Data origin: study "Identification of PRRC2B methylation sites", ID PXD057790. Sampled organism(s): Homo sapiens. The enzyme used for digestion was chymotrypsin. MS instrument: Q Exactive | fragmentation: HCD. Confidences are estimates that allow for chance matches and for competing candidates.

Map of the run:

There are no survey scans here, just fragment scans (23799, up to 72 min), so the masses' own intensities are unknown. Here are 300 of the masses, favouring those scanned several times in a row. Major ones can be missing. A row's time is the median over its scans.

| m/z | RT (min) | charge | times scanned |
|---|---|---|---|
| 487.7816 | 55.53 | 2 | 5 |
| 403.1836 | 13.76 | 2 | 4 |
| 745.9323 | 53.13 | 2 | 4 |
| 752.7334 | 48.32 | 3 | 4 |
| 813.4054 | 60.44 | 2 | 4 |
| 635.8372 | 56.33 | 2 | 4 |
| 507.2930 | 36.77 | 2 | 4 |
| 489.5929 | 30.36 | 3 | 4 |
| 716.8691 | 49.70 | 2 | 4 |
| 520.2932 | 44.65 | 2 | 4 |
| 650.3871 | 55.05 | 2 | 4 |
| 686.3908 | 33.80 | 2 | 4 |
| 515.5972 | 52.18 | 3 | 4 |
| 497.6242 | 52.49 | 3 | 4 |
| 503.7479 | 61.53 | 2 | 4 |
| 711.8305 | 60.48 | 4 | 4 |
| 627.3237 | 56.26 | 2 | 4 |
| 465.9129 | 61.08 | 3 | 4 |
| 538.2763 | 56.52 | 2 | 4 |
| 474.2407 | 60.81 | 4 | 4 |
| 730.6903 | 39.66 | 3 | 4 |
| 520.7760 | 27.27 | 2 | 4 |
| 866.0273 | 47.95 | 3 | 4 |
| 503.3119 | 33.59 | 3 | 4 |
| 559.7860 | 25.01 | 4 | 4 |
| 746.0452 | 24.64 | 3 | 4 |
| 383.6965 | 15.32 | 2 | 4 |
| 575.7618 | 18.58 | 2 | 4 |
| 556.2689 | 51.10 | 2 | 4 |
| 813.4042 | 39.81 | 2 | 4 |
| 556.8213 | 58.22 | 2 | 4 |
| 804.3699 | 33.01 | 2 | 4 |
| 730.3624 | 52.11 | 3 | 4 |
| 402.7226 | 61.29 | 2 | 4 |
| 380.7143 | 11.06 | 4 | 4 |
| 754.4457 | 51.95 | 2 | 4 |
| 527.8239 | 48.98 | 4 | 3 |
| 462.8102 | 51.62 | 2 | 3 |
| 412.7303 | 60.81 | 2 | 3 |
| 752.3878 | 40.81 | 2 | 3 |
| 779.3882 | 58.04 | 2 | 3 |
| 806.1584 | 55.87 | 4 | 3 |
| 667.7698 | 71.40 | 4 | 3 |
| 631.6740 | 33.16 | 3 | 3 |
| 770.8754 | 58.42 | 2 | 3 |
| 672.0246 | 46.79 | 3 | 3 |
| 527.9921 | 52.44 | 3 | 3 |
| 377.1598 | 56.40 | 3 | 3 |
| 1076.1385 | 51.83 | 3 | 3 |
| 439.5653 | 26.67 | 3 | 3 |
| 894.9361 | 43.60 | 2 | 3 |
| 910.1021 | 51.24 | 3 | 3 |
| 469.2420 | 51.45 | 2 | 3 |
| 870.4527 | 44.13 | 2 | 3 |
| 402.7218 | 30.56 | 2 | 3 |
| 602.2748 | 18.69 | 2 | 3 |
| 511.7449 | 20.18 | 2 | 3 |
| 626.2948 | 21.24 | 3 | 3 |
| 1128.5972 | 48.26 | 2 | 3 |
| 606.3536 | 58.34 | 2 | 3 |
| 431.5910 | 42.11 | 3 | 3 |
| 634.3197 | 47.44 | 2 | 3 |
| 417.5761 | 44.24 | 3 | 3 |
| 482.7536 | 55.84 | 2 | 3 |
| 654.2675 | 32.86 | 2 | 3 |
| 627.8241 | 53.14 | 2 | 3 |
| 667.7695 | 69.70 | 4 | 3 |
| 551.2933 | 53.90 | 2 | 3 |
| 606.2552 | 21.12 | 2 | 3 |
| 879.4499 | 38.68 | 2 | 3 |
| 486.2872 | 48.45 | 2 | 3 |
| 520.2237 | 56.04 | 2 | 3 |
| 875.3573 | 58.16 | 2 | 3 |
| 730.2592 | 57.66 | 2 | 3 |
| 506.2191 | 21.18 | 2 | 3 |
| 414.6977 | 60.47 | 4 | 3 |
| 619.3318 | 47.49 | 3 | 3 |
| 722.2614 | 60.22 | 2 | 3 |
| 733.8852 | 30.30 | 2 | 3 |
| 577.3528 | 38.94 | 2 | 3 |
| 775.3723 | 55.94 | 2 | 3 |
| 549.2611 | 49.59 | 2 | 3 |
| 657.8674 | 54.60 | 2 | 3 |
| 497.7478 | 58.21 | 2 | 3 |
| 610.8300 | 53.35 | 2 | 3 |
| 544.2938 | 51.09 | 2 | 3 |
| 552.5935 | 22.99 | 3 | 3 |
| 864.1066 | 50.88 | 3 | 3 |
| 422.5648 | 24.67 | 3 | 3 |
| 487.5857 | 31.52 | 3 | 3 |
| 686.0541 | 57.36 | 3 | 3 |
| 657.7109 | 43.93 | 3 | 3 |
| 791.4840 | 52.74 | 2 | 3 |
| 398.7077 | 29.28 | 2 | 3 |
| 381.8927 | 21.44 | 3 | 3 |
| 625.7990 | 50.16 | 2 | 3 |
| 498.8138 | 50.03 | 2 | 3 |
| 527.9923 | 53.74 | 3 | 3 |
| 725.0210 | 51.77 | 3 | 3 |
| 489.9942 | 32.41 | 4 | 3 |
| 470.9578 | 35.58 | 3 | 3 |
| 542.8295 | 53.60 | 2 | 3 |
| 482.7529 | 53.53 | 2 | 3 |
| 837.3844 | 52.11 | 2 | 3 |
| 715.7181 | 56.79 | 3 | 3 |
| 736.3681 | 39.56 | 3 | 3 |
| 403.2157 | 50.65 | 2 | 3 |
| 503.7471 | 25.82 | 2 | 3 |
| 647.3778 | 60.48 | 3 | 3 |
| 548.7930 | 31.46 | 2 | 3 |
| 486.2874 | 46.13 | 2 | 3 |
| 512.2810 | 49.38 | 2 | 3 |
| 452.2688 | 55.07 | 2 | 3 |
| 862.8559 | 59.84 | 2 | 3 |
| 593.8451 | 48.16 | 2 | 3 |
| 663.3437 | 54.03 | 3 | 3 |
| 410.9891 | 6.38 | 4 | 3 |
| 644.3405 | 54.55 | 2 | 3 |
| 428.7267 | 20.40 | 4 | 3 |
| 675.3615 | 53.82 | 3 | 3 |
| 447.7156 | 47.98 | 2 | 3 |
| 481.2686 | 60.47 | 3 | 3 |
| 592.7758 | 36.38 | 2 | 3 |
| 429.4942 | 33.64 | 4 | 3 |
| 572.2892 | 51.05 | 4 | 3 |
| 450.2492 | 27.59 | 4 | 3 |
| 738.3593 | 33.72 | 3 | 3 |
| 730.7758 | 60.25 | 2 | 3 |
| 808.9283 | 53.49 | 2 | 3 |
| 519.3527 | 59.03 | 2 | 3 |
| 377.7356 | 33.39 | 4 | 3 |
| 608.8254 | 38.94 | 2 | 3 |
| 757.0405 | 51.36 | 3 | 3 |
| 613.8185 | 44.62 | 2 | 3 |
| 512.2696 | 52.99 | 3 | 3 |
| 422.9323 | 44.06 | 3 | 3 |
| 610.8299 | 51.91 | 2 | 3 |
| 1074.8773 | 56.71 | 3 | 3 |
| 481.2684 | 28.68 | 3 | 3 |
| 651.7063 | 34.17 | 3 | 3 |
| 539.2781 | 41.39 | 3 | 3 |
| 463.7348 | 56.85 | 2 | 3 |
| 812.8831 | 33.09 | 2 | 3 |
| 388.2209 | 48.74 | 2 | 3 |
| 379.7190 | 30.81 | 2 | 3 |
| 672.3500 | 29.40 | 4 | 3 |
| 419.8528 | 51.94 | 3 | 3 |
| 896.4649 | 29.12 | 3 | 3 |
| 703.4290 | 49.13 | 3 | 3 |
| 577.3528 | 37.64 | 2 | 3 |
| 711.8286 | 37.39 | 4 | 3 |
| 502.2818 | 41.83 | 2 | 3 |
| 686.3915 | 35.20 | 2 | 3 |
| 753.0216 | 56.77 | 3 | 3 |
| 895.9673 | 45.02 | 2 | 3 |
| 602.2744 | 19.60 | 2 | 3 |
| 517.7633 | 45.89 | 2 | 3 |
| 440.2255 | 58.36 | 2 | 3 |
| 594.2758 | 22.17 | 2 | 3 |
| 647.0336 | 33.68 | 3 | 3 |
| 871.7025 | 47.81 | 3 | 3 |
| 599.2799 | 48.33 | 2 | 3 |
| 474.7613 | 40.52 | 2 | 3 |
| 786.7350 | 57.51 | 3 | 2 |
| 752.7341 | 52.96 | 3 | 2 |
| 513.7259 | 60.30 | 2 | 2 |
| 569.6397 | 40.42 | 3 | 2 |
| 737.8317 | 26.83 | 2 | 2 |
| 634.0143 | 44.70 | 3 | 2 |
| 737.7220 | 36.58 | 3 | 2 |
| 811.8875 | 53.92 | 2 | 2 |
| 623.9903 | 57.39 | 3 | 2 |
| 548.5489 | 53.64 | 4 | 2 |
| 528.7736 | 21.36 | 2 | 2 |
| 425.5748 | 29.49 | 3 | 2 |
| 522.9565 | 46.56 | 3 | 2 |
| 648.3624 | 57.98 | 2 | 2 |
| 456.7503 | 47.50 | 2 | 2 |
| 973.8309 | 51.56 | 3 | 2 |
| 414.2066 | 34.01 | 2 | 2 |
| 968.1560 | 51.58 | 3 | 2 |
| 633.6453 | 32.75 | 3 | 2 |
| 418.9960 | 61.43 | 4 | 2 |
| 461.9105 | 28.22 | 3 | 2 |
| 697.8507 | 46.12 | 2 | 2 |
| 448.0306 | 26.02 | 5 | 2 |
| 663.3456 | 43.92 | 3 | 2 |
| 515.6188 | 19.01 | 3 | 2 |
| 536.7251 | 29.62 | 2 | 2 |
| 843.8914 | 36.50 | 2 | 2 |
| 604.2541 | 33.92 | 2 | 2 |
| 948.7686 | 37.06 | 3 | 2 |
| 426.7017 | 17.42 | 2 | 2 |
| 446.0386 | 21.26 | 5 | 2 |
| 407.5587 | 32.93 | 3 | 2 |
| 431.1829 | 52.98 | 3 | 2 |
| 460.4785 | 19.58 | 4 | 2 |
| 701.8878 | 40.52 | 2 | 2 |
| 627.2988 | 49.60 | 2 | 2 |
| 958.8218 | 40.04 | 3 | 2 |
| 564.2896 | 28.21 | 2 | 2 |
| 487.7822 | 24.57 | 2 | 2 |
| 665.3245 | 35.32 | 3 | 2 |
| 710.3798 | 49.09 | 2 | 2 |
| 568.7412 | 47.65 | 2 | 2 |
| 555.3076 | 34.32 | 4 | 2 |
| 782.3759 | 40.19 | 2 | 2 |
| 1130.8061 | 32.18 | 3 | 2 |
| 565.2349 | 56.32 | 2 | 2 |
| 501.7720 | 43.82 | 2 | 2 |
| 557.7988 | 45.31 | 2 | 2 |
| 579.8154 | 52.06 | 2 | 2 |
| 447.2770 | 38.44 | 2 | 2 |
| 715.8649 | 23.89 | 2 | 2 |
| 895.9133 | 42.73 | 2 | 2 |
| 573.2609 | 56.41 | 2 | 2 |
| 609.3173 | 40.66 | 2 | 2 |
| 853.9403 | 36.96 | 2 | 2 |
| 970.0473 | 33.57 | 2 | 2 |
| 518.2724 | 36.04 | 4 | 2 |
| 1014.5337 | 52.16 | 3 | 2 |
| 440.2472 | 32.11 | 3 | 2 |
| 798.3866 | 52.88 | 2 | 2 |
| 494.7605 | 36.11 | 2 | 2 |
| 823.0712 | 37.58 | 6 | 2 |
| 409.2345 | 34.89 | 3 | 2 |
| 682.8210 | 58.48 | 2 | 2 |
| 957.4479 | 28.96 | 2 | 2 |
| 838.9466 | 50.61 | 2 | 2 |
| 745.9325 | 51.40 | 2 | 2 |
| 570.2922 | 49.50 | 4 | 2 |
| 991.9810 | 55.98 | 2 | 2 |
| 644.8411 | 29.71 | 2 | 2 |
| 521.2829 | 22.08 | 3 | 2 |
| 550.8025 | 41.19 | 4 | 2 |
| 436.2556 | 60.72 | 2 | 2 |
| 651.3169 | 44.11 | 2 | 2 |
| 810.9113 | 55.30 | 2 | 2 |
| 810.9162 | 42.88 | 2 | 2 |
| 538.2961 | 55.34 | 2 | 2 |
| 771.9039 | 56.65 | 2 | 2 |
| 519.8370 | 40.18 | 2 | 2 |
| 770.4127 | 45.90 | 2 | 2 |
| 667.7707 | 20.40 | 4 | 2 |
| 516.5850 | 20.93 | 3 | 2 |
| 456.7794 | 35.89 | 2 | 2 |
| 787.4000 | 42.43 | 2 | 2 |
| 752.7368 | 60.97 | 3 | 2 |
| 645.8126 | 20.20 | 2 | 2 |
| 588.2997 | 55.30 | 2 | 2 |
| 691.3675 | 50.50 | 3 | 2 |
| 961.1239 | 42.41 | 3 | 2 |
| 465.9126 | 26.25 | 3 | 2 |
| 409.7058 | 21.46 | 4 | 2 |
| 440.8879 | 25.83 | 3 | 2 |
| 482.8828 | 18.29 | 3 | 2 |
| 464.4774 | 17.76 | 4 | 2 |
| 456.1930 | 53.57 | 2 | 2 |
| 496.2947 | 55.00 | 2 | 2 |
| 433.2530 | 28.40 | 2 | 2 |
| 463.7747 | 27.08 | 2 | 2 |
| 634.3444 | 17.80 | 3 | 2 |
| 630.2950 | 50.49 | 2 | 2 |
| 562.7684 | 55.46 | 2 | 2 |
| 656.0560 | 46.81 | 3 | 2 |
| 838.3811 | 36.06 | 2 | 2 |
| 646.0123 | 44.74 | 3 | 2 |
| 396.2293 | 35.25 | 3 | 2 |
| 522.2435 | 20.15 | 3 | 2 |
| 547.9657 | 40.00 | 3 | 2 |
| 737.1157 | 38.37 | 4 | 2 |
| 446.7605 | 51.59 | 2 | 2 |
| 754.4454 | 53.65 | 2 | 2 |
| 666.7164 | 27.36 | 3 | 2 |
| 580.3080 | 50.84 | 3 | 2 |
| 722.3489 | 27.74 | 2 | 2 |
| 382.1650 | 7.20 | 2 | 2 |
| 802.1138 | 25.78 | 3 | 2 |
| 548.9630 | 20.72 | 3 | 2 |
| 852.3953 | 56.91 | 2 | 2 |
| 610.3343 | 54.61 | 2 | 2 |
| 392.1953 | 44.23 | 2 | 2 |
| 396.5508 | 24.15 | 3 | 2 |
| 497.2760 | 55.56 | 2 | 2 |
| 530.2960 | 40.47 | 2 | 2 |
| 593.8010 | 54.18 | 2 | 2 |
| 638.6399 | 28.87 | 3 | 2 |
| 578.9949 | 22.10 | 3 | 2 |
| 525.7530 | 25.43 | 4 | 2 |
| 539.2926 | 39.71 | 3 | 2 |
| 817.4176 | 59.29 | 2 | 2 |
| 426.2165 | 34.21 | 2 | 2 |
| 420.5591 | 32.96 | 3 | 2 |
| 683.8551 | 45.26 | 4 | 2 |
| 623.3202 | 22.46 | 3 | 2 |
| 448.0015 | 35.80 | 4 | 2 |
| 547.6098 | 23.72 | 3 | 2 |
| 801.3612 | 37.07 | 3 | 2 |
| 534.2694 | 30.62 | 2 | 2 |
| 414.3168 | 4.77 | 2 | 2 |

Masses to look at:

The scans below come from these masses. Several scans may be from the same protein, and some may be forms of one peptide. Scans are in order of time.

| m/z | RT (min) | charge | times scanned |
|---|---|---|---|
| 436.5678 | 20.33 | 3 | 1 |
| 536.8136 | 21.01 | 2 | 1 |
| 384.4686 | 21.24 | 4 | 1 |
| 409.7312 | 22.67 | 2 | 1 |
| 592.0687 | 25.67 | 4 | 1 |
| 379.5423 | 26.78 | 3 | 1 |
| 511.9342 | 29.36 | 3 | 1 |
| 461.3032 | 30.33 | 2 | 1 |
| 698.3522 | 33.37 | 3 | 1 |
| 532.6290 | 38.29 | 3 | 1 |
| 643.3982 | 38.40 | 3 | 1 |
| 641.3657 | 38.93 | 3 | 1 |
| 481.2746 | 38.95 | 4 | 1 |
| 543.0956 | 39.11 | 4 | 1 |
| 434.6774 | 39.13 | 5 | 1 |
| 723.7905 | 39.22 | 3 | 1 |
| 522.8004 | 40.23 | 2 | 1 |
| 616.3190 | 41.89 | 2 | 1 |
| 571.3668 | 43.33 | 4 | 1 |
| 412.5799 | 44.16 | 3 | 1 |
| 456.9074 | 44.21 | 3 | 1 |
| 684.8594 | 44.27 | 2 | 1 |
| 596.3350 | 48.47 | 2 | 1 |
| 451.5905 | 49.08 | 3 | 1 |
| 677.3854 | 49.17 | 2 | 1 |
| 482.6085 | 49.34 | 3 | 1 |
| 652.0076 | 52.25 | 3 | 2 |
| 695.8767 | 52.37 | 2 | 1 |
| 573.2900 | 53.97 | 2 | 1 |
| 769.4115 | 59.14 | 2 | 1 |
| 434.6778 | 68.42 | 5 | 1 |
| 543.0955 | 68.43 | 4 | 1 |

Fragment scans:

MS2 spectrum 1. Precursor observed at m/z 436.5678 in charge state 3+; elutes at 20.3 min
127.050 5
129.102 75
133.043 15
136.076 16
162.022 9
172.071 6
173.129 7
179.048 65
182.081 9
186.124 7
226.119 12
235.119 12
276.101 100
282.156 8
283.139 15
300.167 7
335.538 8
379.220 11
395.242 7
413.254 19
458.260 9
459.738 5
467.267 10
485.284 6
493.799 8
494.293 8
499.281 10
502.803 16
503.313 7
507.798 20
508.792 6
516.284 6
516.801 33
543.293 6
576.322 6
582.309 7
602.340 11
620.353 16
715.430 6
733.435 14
Ion assignments: imm. C(cam) at 133.043; b2 at 172.071; y1 at 179.048; internal GK at 186.124; internal PH at 235.119; y2 at 276.101; b3-H2O at 282.156; b3-NH3 at 283.139; b3 at 300.167; b4-H2O at 395.242; b4 at 413.254; b9-H2O²⁺ at 458.260; b9²⁺ at 467.267; b10-H2O²⁺ at 507.798; b10²⁺ at 516.801
Best match: GNKIGKPHTVPC[+57.0215]
Posterior probability: 0.99
From: Small ribosomal subunit protein uS5 (RPS2, P15880)

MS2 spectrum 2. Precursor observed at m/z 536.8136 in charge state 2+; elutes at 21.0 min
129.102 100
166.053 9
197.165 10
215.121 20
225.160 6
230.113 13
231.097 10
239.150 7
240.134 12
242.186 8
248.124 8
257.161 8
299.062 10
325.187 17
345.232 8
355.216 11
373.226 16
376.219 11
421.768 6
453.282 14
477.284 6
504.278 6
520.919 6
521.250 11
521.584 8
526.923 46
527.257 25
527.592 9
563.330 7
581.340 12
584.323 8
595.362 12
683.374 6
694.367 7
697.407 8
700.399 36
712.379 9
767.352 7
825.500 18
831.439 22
Ion assignments: b2-NH3 at 225.160; y2-H2O at 230.113; y2-NH3 at 231.097; b2 at 242.186; y2 at 248.124; internal PVQ at 325.187; a3 at 345.232; b3-H2O at 355.216; b3 at 373.226; y3 at 376.219; internal PVQK at 453.282; b8²⁺ at 477.284; y4 at 504.278; internal PVQKQ at 581.340; y6-NH3 at 683.374; b6 at 697.407; y6 at 700.399; b7 at 825.500; y7 at 831.439
Best match: KIMPVQKQT
Posterior probability: 0.99
From: Small ribosomal subunit protein uS5 (RPS2, P15880)

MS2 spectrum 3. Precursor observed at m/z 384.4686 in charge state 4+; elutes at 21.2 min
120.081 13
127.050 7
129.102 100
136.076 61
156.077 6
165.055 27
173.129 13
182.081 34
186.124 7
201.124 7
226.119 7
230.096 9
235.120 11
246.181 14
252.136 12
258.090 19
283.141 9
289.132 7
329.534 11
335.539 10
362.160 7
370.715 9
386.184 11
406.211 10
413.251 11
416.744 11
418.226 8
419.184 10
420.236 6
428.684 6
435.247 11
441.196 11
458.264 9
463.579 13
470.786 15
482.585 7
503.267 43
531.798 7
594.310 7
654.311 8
Compared with scan 1, this peptide measures about 227.16 Da heavier. The peaks in common include that scan's b4. Moved by the same mass: scan 1's y1 to 406.211 (y3 here), y2 to 503.267 (y4 here).
Ion assignments: y2 at 246.181; y4²⁺ at 252.136; b3-NH3 at 283.141; y3 at 406.211; b4 at 413.251; b8²⁺ at 416.744; b9-H2O²⁺ at 458.264; y4 at 503.267
Best match: GNKIGKPHTVPC[+57.0215]KV
Posterior probability: 0.90
From: Small ribosomal subunit protein uS5 (RPS2, P15880)

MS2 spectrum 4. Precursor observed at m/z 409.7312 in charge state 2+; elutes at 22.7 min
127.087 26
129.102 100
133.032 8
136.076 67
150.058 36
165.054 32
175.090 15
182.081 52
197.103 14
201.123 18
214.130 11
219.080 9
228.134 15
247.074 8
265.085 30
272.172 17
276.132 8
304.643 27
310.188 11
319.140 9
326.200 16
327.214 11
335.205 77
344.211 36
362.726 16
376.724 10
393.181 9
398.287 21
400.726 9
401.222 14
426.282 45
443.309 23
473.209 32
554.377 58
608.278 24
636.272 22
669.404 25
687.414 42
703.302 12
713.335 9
Ion assignments: y1 at 150.058; b2-NH3 at 197.103; b2 at 214.130; y2-H2O at 247.074; y2 at 265.085; b3-NH3 at 310.188; b6-H2O²⁺ at 326.200; b3 at 327.214; b6²⁺ at 335.205; y3 at 393.181; a4 at 398.287; prec-H2O²⁺ at 400.726; prec-NH3²⁺ at 401.222; b4 at 426.282; b5 at 554.377; b6 at 669.404
Best match: GRLVKDM
Posterior probability: 0.90
Runners-up: ARVVKDM (prob. 0.10)
More than one sequence is compatible with the scan.
From: Small ribosomal subunit protein uS5 (RPS2, P15880)

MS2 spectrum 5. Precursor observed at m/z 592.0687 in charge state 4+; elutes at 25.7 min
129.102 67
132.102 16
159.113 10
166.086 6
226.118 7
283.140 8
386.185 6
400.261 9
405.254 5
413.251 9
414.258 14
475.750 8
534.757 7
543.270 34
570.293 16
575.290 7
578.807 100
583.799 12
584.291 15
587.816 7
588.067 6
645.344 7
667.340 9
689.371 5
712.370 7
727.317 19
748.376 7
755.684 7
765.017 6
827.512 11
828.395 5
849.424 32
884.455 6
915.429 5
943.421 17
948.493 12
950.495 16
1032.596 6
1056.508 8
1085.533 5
Ion assignments: y1 at 132.102; b3-NH3 at 283.140; internal PC[+57.0215]K at 386.185; b4 at 413.251; prec-NH3⁴⁺ at 587.816; prec-NH3⁴⁺+i at 588.067; b12²⁺ at 645.344; y12²⁺ at 667.340; y19³⁺ at 689.371; b20³⁺ at 712.370; y7 at 748.376; y8 at 849.424; y16²⁺ at 884.455; y9 at 948.493; b10 at 1032.596
Best match: GNKIGKPHTVPC[+57.0215]KVTGRC[+57.0215]GSVL
Posterior probability: 0.90
From: Small ribosomal subunit protein uS5 (RPS2, P15880)

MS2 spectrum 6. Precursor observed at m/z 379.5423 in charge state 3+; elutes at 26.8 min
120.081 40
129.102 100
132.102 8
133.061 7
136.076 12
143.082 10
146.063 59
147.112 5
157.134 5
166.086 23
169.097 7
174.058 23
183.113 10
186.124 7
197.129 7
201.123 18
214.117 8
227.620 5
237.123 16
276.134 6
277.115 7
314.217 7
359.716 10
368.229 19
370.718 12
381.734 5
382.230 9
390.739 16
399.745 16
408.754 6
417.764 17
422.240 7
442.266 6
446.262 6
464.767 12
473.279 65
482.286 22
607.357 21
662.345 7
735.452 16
Ion assignments: imm. F at 120.081; a1 at 146.063; y1 at 166.086; b1 at 174.058; internal KG at 186.124; y2-H2O at 276.134; y2-NH3 at 277.115; internal KGK at 314.217; y6-NH3²⁺ at 359.716; y6²⁺ at 368.229; y7²⁺ at 417.764; y3 at 422.240; y8-H2O²⁺ at 473.279; y8²⁺ at 482.286; y5 at 607.357; y6 at 735.452
Best match: [+42.0106]-MEVKGKKQF
Posterior probability: 0.99
From: Pumilio homolog 3 (PUM3, Q15397)

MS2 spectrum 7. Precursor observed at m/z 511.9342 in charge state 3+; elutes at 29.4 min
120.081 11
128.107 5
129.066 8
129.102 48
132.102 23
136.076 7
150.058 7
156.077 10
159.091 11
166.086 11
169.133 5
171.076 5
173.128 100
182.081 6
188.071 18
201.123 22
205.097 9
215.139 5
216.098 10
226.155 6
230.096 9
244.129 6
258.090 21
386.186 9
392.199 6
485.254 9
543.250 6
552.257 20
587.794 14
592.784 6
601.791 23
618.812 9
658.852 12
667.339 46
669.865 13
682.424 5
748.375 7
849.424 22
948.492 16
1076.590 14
Compared with scan 5, this peptide measures about 831.46 Da lighter. Shared peaks include scan 5's y1, y7, y8, y9 and y12²⁺.
Ion assignments: y1 at 132.102; a2 at 173.128; b2 at 201.123; internal PC[+57.0215]-CO at 230.096; internal GSV at 244.129; internal PC[+57.0215] at 258.090; internal PC[+57.0215]K at 386.186; internal VPC[+57.0215]K at 485.254; y11²⁺ at 618.812; y12²⁺ at 667.339; y7 at 748.375; y8 at 849.424; y9 at 948.492; y10 at 1076.590
Best match: TVPC[+57.0215]KVTGRC[+57.0215]GSVL
Posterior probability: 0.99
From: Small ribosomal subunit protein uS5 (RPS2, P15880)

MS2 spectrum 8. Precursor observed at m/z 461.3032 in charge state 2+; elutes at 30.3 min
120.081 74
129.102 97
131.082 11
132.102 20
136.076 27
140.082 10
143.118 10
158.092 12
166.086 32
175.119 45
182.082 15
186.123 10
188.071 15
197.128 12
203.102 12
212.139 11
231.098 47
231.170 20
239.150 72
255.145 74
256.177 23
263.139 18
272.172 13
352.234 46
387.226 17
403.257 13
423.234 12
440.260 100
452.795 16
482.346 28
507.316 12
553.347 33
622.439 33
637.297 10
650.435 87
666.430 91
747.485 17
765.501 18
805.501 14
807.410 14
Ion assignments: y1-NH3 at 158.092; y1 at 175.119; b2-NH3 at 239.150; y2-NH3 at 255.145; b2 at 256.177; y2 at 272.172; b3-NH3 at 352.234; y7-NH3²⁺ at 403.257; y4-NH3 at 423.234; y4 at 440.260; prec-NH3²⁺ at 452.795; b4 at 482.346; y5 at 553.347; a6 at 622.439; b6 at 650.435; y6 at 666.430; b7 at 747.485; y7-NH3 at 805.501
Best match: VRLIPAPR
Posterior probability: 0.99
From: Small ribosomal subunit protein uS5 (RPS2, P15880)

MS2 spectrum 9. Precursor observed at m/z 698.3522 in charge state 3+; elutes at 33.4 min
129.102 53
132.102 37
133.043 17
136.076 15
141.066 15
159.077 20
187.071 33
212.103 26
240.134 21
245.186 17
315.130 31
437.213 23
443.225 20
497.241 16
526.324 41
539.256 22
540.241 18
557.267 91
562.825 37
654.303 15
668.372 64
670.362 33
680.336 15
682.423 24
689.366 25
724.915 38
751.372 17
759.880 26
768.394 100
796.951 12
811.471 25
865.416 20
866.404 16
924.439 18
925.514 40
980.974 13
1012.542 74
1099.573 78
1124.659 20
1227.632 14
Ion assignments: y1 at 132.102; a2 at 159.077; b2 at 187.071; internal NP at 212.103; y2 at 245.186; b3 at 315.130; internal PPNQ at 437.213; b4 at 443.225; b9²⁺ at 497.241; y5 at 526.324; b5-H2O at 539.256; b5-NH3 at 540.241; b5 at 557.267; y6 at 682.423; b7 at 751.372; y14-NH3²⁺ at 759.880; y14²⁺ at 768.394; y7 at 811.471; b8 at 865.416; b17²⁺ at 924.439; y8 at 925.514; b18²⁺ at 980.974; y9 at 1012.542; y10 at 1099.573; y11 at 1227.632
Best match: ADQKNPPNQSSNERPPSLL selected as M+1
Posterior probability: 0.99
From: U2 snRNP-associated SURP motif-containing protein (U2SURP, O15042)

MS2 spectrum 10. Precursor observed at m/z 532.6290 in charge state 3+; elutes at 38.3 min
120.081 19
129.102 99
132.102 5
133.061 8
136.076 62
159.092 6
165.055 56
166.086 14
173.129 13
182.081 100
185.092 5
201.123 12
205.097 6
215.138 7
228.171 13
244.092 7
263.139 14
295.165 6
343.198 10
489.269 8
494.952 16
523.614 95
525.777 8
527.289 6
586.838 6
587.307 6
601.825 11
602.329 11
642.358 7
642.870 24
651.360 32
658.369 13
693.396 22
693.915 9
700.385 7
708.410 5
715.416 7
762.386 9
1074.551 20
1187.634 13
Ion assignments: imm. Y at 136.076; y1 at 182.081; b2 at 228.171; y2 at 295.165; b3 at 343.198; b10²⁺ at 586.838; b5 at 602.329; b11-H2O²⁺ at 642.358; b11²⁺ at 651.360; b6 at 715.416
Best match: VKDMKIKSLEEIY
Posterior probability: 0.99
From: Small ribosomal subunit protein uS5 (RPS2, P15880)

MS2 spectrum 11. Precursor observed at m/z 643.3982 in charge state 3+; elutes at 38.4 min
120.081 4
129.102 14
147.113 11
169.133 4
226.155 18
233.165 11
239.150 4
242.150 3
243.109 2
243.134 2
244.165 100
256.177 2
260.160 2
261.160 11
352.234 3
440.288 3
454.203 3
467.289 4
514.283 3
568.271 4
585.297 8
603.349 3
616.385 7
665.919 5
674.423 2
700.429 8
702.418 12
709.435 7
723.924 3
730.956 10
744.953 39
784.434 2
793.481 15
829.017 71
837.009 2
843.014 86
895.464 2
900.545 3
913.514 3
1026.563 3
Ion assignments: b2-NH3²⁺ at 120.081; y1-H2O at 129.102; y1 at 147.113; y2-H2O at 226.155; b4-NH3²⁺ at 233.165; b2-NH3 at 239.150; y2 at 244.165; b2 at 256.177; b3-NH3 at 352.234; y4 at 440.288; b12²⁺ at 616.385; b13²⁺ at 665.919; b14-H2O²⁺ at 700.429; b14²⁺ at 709.435; y15²⁺ at 723.924; b15²⁺ at 744.953; b16²⁺ at 793.481; y17²⁺ at 837.009; b17²⁺ at 843.014
Best match: VRLIPAPRGTGIVSAPVPK
Posterior probability: 0.99
From: Small ribosomal subunit protein uS5 (RPS2, P15880)

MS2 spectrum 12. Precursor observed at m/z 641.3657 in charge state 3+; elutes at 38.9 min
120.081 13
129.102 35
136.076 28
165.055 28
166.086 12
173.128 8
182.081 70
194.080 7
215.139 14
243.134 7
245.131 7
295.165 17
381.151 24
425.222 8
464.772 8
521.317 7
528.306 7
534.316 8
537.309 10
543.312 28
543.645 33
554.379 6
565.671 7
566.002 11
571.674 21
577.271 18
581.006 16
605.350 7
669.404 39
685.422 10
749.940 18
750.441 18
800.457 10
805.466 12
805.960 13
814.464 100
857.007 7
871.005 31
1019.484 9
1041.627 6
Compared with scan 10, this peptide measures about 326.21 Da heavier. The peaks in common include scan 10's y1 and y2. Moved by the same mass, divided by the ion's charge: scan 10's b2 to 554.379 (b5 here), b3 to 669.404 (b6 here), b6 to 1041.627 (b9 here), b10²⁺ to 749.940 (b13²⁺ here), b11²⁺ to 814.464 (b14²⁺ here).
Ion assignments: imm. Y at 136.076; y1 at 182.081; internal LE-CO at 215.139; internal LE at 243.134; y2 at 295.165; b8²⁺ at 464.772; b9²⁺ at 521.317; b5 at 554.379; b6 at 669.404; b12²⁺ at 685.422; b13²⁺ at 749.940; b13²⁺+i at 750.441; b14-H2O²⁺ at 805.466; b14-NH3²⁺ at 805.960; b14²⁺ at 814.464; b15²⁺ at 871.005; b9 at 1041.627
Best match: GRLVKDMKIKSLEEIY
Posterior probability: 0.99
From: Small ribosomal subunit protein uS5 (RPS2, P15880)

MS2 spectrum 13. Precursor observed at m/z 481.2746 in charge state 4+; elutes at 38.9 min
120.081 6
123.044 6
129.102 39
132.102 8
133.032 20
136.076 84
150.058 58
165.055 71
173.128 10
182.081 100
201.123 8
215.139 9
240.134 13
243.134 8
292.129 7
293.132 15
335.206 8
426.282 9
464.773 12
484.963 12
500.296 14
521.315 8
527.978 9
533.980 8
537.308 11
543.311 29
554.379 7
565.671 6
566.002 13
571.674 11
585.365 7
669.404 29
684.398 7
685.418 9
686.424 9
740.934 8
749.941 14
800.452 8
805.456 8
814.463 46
The same neutral mass as scan 12, at another charge and at about the same time. Shared peaks include scan 12's b5, b6, b8²⁺, b9²⁺, b12²⁺, b13²⁺, b14²⁺ and y1.
Ion assignments: imm. Y at 136.076; internal SL-CO at 173.128; y1 at 182.081; internal SL at 201.123; internal LE-CO at 215.139; internal LE at 243.134; b6²⁺ at 335.206; b4 at 426.282; b8²⁺ at 464.773; b13³⁺ at 500.296; b9²⁺ at 521.315; b14³⁺ at 543.311; b5 at 554.379; b10²⁺ at 585.365; b6 at 669.404; b12²⁺ at 685.418; b13-H2O²⁺ at 740.934; b13²⁺ at 749.941; b7 at 800.452; b14-H2O²⁺ at 805.456; b14²⁺ at 814.463
Best match: GRLVKDMKIKSLEEIY
Posterior probability: 0.99
From: Small ribosomal subunit protein uS5 (RPS2, P15880)

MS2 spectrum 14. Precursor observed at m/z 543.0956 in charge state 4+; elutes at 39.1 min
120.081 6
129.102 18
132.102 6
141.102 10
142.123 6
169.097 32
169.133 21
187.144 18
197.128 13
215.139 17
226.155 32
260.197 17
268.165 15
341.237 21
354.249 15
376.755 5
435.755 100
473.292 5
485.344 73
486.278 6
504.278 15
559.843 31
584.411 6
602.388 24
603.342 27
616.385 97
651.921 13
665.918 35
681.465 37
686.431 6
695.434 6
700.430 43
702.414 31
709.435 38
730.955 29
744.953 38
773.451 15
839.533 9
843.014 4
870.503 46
Compared with scan 11, the neutral mass is about 241.18 Da heavier. Recurring here: that scan's b12²⁺, b13²⁺, b14²⁺, b15²⁺ and b17²⁺. Moved by the same mass: scan 11's y2 to 485.344 (y4 here), y4 to 681.465 (y6 here).
Ion assignments: b2-NH3²⁺ at 120.081; y1 at 132.102; internal PA-CO at 141.102; internal PA at 169.097; internal PV-CO at 169.133; internal PV at 197.128; internal PK at 226.155; y2 at 260.197; internal APV at 268.165; y6²⁺ at 341.237; internal PKK at 354.249; y7²⁺ at 376.755; b14³⁺ at 473.292; y4 at 485.344; b11²⁺ at 559.843; y5 at 584.411; b12²⁺ at 616.385; b13²⁺ at 665.918; y6 at 681.465; b14-H2O²⁺ at 700.430; b14²⁺ at 709.435; b15²⁺ at 744.953; y8 at 839.533; b17²⁺ at 843.014
Best match: VRLIPAPRGTGIVSAPVPKKL
Posterior probability: 0.90
From: Small ribosomal subunit protein uS5 (RPS2, P15880)

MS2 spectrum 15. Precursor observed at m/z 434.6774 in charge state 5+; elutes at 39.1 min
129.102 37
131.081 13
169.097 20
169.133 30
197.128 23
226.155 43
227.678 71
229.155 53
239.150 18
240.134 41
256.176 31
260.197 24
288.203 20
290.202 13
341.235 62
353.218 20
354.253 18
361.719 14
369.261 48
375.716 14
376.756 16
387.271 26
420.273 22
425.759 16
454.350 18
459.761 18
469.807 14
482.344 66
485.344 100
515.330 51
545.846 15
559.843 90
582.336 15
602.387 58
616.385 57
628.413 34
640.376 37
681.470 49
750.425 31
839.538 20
Same neutral mass as scan 14, at another charge and at about the same time. Shared peaks include that scan's b11²⁺, b12²⁺, y2, y4, y6, y6²⁺, y7²⁺ and y8.
Ion assignments: internal PA at 169.097; internal PV-CO at 169.133; internal PV at 197.128; internal PK at 226.155; b2-NH3 at 239.150; b2 at 256.176; y2 at 260.197; b5²⁺ at 290.202; y6²⁺ at 341.235; internal PKK at 354.253; b3 at 369.261; y7²⁺ at 376.756; y8²⁺ at 420.273; a4 at 454.350; y9²⁺ at 469.807; b4 at 482.344; y4 at 485.344; y11-H2O²⁺ at 545.846; b11²⁺ at 559.843; internal PRGTGI at 582.336; b12²⁺ at 616.385; y6 at 681.470; y8 at 839.538
Best match: VRLIPAPRGTGIVSAPVPKKL
Posterior probability: 0.99
From: Small ribosomal subunit protein uS5 (RPS2, P15880)

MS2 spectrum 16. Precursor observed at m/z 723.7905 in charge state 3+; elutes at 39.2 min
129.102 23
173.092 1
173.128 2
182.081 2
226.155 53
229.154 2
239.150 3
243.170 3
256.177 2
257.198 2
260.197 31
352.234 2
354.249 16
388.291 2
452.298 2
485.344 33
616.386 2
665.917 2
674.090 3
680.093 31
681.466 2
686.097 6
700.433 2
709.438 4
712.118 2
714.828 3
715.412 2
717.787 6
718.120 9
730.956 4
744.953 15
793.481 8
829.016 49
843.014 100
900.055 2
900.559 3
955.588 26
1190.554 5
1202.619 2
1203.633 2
Same neutral mass as scan 15, in a different charge state and at about the same time. The peaks in common include that scan's b2, b12²⁺, y2, y4 and y6.
Ion assignments: internal PK at 226.155; b2-NH3 at 239.150; y2-NH3 at 243.170; b2 at 256.177; internal KK at 257.198; y2 at 260.197; b3-NH3 at 352.234; internal PKK at 354.249; y3 at 388.291; b8²⁺ at 452.298; y4 at 485.344; b12²⁺ at 616.386; b13²⁺ at 665.917; y6 at 681.466; b14-H2O²⁺ at 700.433; b14²⁺ at 709.438; prec-H2O³⁺ at 717.787; prec-NH3³⁺ at 718.120; b15²⁺ at 744.953; b16²⁺ at 793.481; b17²⁺ at 843.014; b19²⁺ at 955.588
Best match: VRLIPAPRGTGIVSAPVPKKL
Posterior probability: 0.99
From: Small ribosomal subunit protein uS5 (RPS2, P15880)

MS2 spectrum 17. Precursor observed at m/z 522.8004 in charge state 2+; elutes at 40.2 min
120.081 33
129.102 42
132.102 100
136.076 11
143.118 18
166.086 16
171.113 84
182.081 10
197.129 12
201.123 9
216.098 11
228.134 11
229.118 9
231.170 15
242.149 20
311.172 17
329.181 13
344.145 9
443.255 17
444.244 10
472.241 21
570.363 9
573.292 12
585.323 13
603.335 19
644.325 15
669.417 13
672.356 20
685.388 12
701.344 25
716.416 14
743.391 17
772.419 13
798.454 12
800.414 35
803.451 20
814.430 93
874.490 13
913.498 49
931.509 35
Ion assignments: y1 at 132.102; a2 at 143.118; b2 at 171.113; internal SL at 201.123; internal GAS at 216.098; internal EV at 229.118; y2 at 231.170; b3 at 242.149; b4-H2O at 311.172; b4 at 329.181; internal DEV at 344.145; internal SLKD at 444.244; internal KDEV at 472.241; b6 at 570.363; y5-H2O at 585.323; y5 at 603.335; b7 at 685.388; y6 at 716.416; y7 at 803.451; b8 at 814.430; y8 at 874.490; b9 at 913.498; y9 at 931.509
Best match: LGASLKDEVL
Posterior probability: 0.99
From: Small ribosomal subunit protein uS5 (RPS2, P15880)

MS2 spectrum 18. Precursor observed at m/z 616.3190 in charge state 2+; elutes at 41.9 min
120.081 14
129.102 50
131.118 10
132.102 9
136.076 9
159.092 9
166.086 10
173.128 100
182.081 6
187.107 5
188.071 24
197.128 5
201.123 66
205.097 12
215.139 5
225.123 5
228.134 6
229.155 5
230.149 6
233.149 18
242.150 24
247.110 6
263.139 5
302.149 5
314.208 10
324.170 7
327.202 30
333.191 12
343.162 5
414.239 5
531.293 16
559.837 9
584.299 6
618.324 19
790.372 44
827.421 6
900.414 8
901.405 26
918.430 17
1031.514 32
Ion assignments: imm. W at 159.092; a2 at 173.128; b2 at 201.123; y1 at 205.097; internal TK at 230.149; internal LQ at 242.150; b3 at 314.208; internal PTK at 327.202; y2 at 333.191; y4 at 531.293; y5 at 618.324; y7 at 790.372; y8-H2O at 900.414; y8-NH3 at 901.405; y8 at 918.430; y9 at 1031.514
Best match: SILQGDSPTKW
Posterior probability: 0.99
From: U2 snRNP-associated SURP motif-containing protein (U2SURP, O15042)

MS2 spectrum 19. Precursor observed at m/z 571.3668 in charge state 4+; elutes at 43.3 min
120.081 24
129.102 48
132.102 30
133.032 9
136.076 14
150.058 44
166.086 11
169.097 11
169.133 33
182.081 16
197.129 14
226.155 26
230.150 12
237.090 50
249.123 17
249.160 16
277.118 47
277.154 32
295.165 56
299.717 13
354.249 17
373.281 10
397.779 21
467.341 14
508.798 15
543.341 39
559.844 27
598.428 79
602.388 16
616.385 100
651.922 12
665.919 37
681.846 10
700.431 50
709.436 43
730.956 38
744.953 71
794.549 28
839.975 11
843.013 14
Relative to scan 14, the neutral mass is about 113.08 Da heavier. The peaks in common include that scan's b11²⁺, b12²⁺, b13²⁺, b14²⁺, b15²⁺, b17²⁺ and y1. Shifted by that mass, divided by the ion's charge: scan 14's y2 to 373.281 (y3 here), y4 to 598.428 (y5 here), y6 to 794.549 (y7 here), y6²⁺ to 397.779 (y7²⁺ here).
Ion assignments: b2-NH3²⁺ at 120.081; y1 at 132.102; internal PA at 169.097; internal PV-CO at 169.133; internal PV at 197.129; internal PK at 226.155; y5²⁺ at 299.717; internal PKK at 354.249; y3 at 373.281; y7²⁺ at 397.779; b11²⁺ at 559.844; y5 at 598.428; b12²⁺ at 616.385; b13²⁺ at 665.919; b14-H2O²⁺ at 700.431; b14²⁺ at 709.436; b15²⁺ at 744.953; y7 at 794.549; b17²⁺ at 843.013
Best match: VRLIPAPRGTGIVSAPVPKKLL
Posterior probability: 0.90
From: Small ribosomal subunit protein uS5 (RPS2, P15880)

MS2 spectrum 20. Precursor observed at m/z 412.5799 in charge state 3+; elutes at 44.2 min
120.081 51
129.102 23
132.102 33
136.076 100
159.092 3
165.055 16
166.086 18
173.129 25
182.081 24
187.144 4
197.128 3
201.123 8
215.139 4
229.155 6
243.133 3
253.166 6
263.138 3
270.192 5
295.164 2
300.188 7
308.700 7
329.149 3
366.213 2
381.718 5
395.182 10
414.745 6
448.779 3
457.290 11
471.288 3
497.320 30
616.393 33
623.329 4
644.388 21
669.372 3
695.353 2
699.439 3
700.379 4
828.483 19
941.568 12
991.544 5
Ion assignments: y1 at 132.102; imm. Y at 136.076; y2 at 295.164; b7²⁺ at 414.745; b8²⁺ at 471.288; b6 at 699.439; b7 at 828.483; b8 at 941.568
Best match: KIKSLEEIYL
Posterior probability: 0.90
From: Small ribosomal subunit protein uS5 (RPS2, P15880)

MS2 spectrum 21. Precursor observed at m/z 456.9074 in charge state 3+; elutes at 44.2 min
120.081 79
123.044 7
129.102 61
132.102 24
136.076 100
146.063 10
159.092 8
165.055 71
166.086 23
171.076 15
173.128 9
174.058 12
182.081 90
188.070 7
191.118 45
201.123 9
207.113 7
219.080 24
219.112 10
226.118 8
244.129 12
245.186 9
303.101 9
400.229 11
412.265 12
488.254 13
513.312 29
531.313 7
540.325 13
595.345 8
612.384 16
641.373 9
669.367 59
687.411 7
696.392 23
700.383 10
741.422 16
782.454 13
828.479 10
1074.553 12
Ion assignments: imm. Y at 136.076; y1 at 182.081; a2 at 219.080; b7-NH3²⁺ at 400.229; b4 at 488.254; b9 at 1074.553
Best match: DMKIKSLEEIY
Posterior probability: 0.85
From: Small ribosomal subunit protein uS5 (RPS2, P15880)

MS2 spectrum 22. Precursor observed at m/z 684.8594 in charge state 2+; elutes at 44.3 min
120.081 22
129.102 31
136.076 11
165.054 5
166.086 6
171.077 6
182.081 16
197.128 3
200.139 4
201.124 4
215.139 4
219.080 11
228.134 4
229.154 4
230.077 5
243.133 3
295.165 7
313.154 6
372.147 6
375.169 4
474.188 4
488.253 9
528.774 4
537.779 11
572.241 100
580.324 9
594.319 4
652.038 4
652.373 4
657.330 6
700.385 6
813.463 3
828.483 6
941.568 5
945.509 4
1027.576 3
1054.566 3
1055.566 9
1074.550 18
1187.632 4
Same neutral mass as scan 21, at another charge and at about the same time. Recurring here: that scan's b4, b9 and y1.
Ion assignments: imm. Y at 136.076; y1 at 182.081; a2 at 219.080; y2 at 295.165; b3 at 375.169; b4 at 488.253; b9-H2O²⁺ at 528.774; b9²⁺ at 537.779; b10²⁺ at 594.319; b8 at 945.509; b9 at 1074.550; b10 at 1187.632
Best match: DMKIKSLEEIY
Posterior probability: 0.99
From: Small ribosomal subunit protein uS5 (RPS2, P15880)

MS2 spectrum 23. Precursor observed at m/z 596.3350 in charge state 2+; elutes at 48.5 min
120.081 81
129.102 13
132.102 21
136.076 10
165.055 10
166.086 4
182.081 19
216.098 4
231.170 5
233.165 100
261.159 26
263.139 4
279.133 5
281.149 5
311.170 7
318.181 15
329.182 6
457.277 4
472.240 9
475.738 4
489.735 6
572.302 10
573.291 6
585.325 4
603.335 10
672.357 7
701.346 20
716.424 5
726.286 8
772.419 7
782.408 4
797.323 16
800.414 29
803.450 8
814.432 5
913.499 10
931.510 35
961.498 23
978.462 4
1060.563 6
Against scan 17, the neutral mass is about 147.07 Da heavier. Recurring here: that scan's y1, y2, y5, y6, y7 and y9. Shifted by that mass: that scan's b2 to 318.181 (b3 here), b8 to 961.498 (b9 here), b9 to 1060.563 (b10 here).
Ion assignments: imm. F at 120.081; y1 at 132.102; internal GAS at 216.098; y2 at 231.170; a2 at 233.165; b2 at 261.159; b3 at 318.181; internal LGAS at 329.182; internal KDEV at 472.240; y5-H2O at 585.325; y5 at 603.335; y6 at 716.424; y7 at 803.450; y9-H2O at 913.499; y9 at 931.510; b9 at 961.498; b10 at 1060.563
Best match: FLGASLKDEVL
Posterior probability: 0.99
From: Small ribosomal subunit protein uS5 (RPS2, P15880)

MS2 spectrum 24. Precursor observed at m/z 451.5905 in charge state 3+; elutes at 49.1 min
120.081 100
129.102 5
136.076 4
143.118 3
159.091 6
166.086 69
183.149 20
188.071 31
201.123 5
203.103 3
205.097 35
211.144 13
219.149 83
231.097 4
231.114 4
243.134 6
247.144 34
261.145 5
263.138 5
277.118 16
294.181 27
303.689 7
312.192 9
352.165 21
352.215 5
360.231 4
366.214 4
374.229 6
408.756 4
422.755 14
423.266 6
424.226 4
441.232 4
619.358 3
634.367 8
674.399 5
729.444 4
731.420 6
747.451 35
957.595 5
Ion assignments: imm. F at 120.081; y1 at 166.086; internal PI-CO at 183.149; internal TE-CO at 203.103; internal PI at 211.144; internal TE at 231.097; b5²⁺ at 261.145; y2-H2O at 277.118; internal PIT-H2O at 294.181; internal PIT at 312.192; b7²⁺ at 374.229; b8²⁺ at 422.755; b4 at 424.226; internal PITE at 441.232; b6 at 634.367; b7-H2O at 729.444; b7 at 747.451; b9 at 957.595
Best match: KHASPILPITEF
Posterior probability: 0.99
From: Lamina-associated polypeptide 2, isoforms beta/gamma (TMPO, P42167)

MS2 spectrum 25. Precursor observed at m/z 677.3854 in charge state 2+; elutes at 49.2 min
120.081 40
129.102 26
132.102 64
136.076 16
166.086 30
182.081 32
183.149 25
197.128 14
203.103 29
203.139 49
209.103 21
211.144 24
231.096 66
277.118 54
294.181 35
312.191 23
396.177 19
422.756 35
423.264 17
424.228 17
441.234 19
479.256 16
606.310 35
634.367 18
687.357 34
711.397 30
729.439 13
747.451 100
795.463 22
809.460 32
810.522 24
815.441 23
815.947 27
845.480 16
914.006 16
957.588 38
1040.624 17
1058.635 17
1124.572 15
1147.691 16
Ion assignments: imm. F at 120.081; y1 at 166.086; y2-H2O at 277.118; internal PIT-H2O at 294.181; internal PIT at 312.191; y3 at 396.177; b8²⁺ at 422.756; b4 at 424.228; internal PITE at 441.234; y5 at 606.310; b6 at 634.367; b7-H2O at 729.439; b7 at 747.451; b9 at 957.588; b10-H2O at 1040.624; b10 at 1058.635
Best match: KHASPILPITEF selected as M+1
Posterior probability: 0.99
From: Lamina-associated polypeptide 2, isoforms beta/gamma (TMPO, P42167)

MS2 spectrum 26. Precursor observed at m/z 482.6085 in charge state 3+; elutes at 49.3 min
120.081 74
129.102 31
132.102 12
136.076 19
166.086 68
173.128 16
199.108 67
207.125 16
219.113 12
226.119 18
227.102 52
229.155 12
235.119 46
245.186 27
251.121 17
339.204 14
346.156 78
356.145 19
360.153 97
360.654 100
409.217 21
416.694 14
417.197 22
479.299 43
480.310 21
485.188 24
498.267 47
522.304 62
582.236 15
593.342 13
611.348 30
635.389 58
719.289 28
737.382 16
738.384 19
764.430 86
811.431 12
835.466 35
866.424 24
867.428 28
Ion assignments: imm. F at 120.081; y1 at 166.086; internal PQI at 339.204; y3 at 409.217; b5 at 498.267; y4 at 522.304; b6-H2O at 593.342; b6 at 611.348; y5 at 635.389; y6 at 764.430; b8 at 811.431; y7 at 835.466
Best match: GSKPQIAEIIRSF
Posterior probability: 0.99
From: Pumilio homolog 3 (PUM3, Q15397)

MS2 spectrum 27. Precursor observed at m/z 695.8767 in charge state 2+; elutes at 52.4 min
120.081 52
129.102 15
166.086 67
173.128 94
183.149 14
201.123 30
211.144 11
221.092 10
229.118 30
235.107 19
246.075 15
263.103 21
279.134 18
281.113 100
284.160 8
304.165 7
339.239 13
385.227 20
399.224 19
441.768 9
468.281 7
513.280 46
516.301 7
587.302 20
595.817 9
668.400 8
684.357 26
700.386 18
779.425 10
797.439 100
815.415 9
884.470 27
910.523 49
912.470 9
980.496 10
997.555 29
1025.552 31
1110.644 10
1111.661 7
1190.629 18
Ion assignments: imm. F at 120.081; y1 at 166.086; a2 at 173.128; internal LP-CO at 183.149; b2 at 201.123; internal LP at 211.144; internal ID at 229.118; y2-H2O at 263.103; y2 at 281.113; internal PIK at 339.239; internal PIKE at 468.281; y10-NH3²⁺ at 587.302; y10²⁺ at 595.817; b6 at 668.400; internal PIKESE at 684.357; b8 at 884.470; y8 at 980.496; b9 at 997.555; b10 at 1110.644; y10 at 1190.629
Best match: SLPIKESEIIDF
Posterior probability: 0.90
Runners-up: SLPIKEESIIDF (prob. 0.05)
The peaks leave doubt about the order of one residue pair.
From: Small ribosomal subunit protein uS5 (RPS2, P15880)

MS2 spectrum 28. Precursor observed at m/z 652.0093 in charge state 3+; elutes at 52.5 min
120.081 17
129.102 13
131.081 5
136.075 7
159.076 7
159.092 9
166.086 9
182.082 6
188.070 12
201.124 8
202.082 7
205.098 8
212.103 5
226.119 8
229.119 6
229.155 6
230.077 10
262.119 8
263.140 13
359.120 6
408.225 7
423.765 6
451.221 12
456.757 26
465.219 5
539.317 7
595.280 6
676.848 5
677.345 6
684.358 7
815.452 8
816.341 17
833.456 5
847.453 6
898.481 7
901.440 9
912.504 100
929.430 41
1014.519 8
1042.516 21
Ion assignments: a2 at 131.081; b2 at 159.076; imm. W at 159.092; y1 at 205.098; internal PN at 212.103; y2 at 262.119; y7²⁺ at 408.225; y8²⁺ at 456.757; b8²⁺ at 465.219; y7 at 815.452; b7 at 816.341; y15²⁺ at 898.481; a8 at 901.440; y8 at 912.504; b8 at 929.430; a9 at 1014.519; b9 at 1042.516
Best match: SAEERDQLLPNLRAVGW
Posterior probability: 0.90
From: Pterin-4-alpha-carbinolamine dehydratase (PCBD1, P61457)

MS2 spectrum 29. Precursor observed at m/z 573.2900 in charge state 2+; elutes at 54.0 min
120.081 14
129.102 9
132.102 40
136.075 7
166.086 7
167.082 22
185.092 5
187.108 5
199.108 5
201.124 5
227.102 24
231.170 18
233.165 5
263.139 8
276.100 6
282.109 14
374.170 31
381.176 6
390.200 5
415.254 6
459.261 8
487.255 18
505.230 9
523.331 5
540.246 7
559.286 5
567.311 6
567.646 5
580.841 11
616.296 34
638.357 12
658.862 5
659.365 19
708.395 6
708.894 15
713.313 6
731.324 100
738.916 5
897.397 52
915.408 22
Ion assignments: imm. F at 120.081; y1 at 132.102; internal PS-H2O at 167.082; internal PS at 185.092; internal SV at 187.108; a2 at 199.108; b2 at 227.102; y2 at 231.170; b3 at 374.170; internal EFL at 390.200; y4 at 415.254; a4 at 459.261; b4 at 487.255; internal FLED at 505.230; b5 at 616.296; b6-H2O at 713.313; b6 at 731.324; b8-H2O at 897.397; b8 at 915.408
Best match: PEFLEDPSVL
Posterior probability: 0.99
From: Lamina-associated polypeptide 2, isoforms beta/gamma (TMPO, P42167)

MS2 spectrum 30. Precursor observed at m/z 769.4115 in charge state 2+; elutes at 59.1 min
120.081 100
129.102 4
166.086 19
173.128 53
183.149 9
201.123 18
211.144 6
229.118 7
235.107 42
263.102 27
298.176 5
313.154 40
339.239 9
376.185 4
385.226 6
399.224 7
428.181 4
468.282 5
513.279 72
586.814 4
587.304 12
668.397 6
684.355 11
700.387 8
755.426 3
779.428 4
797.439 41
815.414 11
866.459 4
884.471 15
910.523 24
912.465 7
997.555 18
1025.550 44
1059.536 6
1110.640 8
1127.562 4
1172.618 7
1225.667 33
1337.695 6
Against scan 27, this peptide measures about 147.07 Da heavier. Recurring here: that scan's b2, b6, b8, b9, b10 and y1. Moved by the same mass: scan 27's y2 to 428.181 (y3 here), y8 to 1127.562 (y9 here), y10 to 1337.695 (y11 here).
Ion assignments: imm. F at 120.081; y1 at 166.086; a2 at 173.128; internal LP-CO at 183.149; b2 at 201.123; internal LP at 211.144; internal ID at 229.118; internal DF-CO at 235.107; internal DF at 263.102; b3 at 298.176; y2 at 313.154; internal PIK at 339.239; internal IDF at 376.185; y3 at 428.181; internal PIKE at 468.282; b6 at 668.397; internal PIKESE at 684.355; b7 at 755.426; b8-H2O at 866.459; b8 at 884.471; b9 at 997.555; b10 at 1110.640; y9 at 1127.562; b11 at 1225.667; y11 at 1337.695
Best match: SLPIKESEIIDFF
Posterior probability: 0.99
From: Small ribosomal subunit protein uS5 (RPS2, P15880)

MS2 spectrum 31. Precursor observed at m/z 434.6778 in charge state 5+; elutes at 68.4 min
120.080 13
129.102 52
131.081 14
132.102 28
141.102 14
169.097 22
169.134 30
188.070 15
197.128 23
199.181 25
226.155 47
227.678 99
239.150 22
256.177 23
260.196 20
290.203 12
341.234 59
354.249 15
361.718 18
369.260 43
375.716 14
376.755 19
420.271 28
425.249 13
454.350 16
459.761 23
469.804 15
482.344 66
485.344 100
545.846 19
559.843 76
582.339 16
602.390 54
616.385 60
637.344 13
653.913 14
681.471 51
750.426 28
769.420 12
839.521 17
The same neutral mass as scan 14, in a different charge state, but 29 min later. Recurring here: scan 14's b11²⁺, b12²⁺, y1, y2, y4, y6, y6²⁺ and y7²⁺.
Ion assignments: b2-NH3²⁺ at 120.080; y1 at 132.102; internal PA-CO at 141.102; internal PA at 169.097; internal PV-CO at 169.134; internal PV at 197.128; internal PK at 226.155; b2-NH3 at 239.150; b2 at 256.177; y2 at 260.196; b5²⁺ at 290.203; y6²⁺ at 341.234; internal PKK at 354.249; b3 at 369.260; y7²⁺ at 376.755; y8²⁺ at 420.271; a4 at 454.350; y9²⁺ at 469.804; b4 at 482.344; y4 at 485.344; y11-H2O²⁺ at 545.846; b11²⁺ at 559.843; internal PRGTGI at 582.339; b12²⁺ at 616.385; y6 at 681.471
Best match: VRLIPAPRGTGIVSAPVPKKL
Posterior probability: 0.99
From: Small ribosomal subunit protein uS5 (RPS2, P15880)

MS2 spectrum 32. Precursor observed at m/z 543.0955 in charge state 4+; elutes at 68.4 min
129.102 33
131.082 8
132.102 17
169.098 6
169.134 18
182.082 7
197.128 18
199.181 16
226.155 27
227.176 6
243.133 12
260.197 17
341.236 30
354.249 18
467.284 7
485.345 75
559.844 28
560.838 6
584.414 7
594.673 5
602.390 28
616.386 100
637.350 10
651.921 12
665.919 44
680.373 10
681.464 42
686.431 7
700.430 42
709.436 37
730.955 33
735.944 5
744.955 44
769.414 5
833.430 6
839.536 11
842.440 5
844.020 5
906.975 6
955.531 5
Same neutral mass as scan 31, at another charge and at about the same time. Recurring here: that scan's b11²⁺, b12²⁺, y1, y2, y4, y6 and y6²⁺.
Ion assignments: y1 at 132.102; internal PA at 169.098; internal PV-CO at 169.134; internal PV at 197.128; internal LI-CO at 199.181; internal PK at 226.155; internal LI at 227.176; y2 at 260.197; y6²⁺ at 341.236; internal PKK at 354.249; y4 at 485.345; b11²⁺ at 559.844; y5 at 584.414; b12²⁺ at 616.386; b13²⁺ at 665.919; y6 at 681.464; b14-H2O²⁺ at 700.430; b14²⁺ at 709.436; b15-H2O²⁺ at 735.944; b15²⁺ at 744.955; y8 at 839.536
Best match: VRLIPAPRGTGIVSAPVPKKL
Posterior probability: 0.90
From: Small ribosomal subunit protein uS5 (RPS2, P15880)

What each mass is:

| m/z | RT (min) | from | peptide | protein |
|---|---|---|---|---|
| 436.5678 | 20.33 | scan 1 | GNKIGKPHTVPC[+57.0215] | RPS2 |
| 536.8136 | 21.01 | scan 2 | KIMPVQKQT | RPS2 |
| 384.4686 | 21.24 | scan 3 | GNKIGKPHTVPC[+57.0215]KV | RPS2 |
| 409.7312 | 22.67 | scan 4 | GRLVKDM | RPS2 |
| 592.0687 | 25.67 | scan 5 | GNKIGKPHTVPC[+57.0215]KVTGRC[+57.0215]GSVL | RPS2 |
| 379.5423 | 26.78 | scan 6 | [+42.0106]-MEVKGKKQF | PUM3 |
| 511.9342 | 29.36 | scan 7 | TVPC[+57.0215]KVTGRC[+57.0215]GSVL | RPS2 |
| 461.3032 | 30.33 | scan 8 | VRLIPAPR | RPS2 |
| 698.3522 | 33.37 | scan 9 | ADQKNPPNQSSNERPPSLL selected as M+1 | U2SURP |
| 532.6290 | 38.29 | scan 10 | VKDMKIKSLEEIY | RPS2 |
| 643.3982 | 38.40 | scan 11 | VRLIPAPRGTGIVSAPVPK | RPS2 |
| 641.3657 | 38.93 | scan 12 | GRLVKDMKIKSLEEIY | RPS2 |
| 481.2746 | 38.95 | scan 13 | GRLVKDMKIKSLEEIY | RPS2 |
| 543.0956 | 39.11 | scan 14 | VRLIPAPRGTGIVSAPVPKKL | RPS2 |
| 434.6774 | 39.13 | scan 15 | VRLIPAPRGTGIVSAPVPKKL | RPS2 |
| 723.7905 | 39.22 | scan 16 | VRLIPAPRGTGIVSAPVPKKL | RPS2 |
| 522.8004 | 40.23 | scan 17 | LGASLKDEVL | RPS2 |
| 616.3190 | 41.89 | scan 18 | SILQGDSPTKW | U2SURP |
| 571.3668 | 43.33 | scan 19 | VRLIPAPRGTGIVSAPVPKKLL | RPS2 |
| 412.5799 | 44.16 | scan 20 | KIKSLEEIYL | RPS2 |
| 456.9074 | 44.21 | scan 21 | DMKIKSLEEIY | RPS2 |
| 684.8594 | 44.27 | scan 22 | DMKIKSLEEIY | RPS2 |
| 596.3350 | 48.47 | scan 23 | FLGASLKDEVL | RPS2 |
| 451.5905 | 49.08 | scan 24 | KHASPILPITEF | TMPO |
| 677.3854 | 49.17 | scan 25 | KHASPILPITEF selected as M+1 | TMPO |
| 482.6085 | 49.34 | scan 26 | GSKPQIAEIIRSF | PUM3 |
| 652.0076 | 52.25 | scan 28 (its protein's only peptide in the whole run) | SAEERDQLLPNLRAVGW | PCBD1 (rests on one peptide) |
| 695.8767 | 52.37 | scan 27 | SLPIKESEIIDF | RPS2 |
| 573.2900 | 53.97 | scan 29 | PEFLEDPSVL | TMPO |
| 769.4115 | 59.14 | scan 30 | SLPIKESEIIDFF | RPS2 |
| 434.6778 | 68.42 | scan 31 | VRLIPAPRGTGIVSAPVPKKL | RPS2 |
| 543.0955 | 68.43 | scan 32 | VRLIPAPRGTGIVSAPVPKKL | RPS2 |

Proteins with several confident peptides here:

- Scans 1, 2, 3, 4, 5, 7, 8, 10, 11, 12, 13, 14, 15, 16, 17, 19, 20, 21, 22, 23, 27, 30, 31 and 32: 18 peptides of Small ribosomal subunit protein uS5 (RPS2, P15880). These scans cover residues 67-83, 85-116 and 171-214 of its 293 residues.
- Scans 6 and 26: 2 peptides of Pumilio homolog 3 (PUM3, Q15397). These scans cover residues 1-9 and 226-238 of its 648 residues.
- Scans 9 and 18: 2 peptides of U2 snRNP-associated SURP motif-containing protein (U2SURP, O15042). These scans cover residues 165-183 and 479-489 of its 1029 residues.
- Scans 24, 25 and 29: 2 peptides of Lamina-associated polypeptide 2, isoforms beta/gamma (TMPO, P42167). These scans cover residues 2-11 and 303-314 of its 454 residues.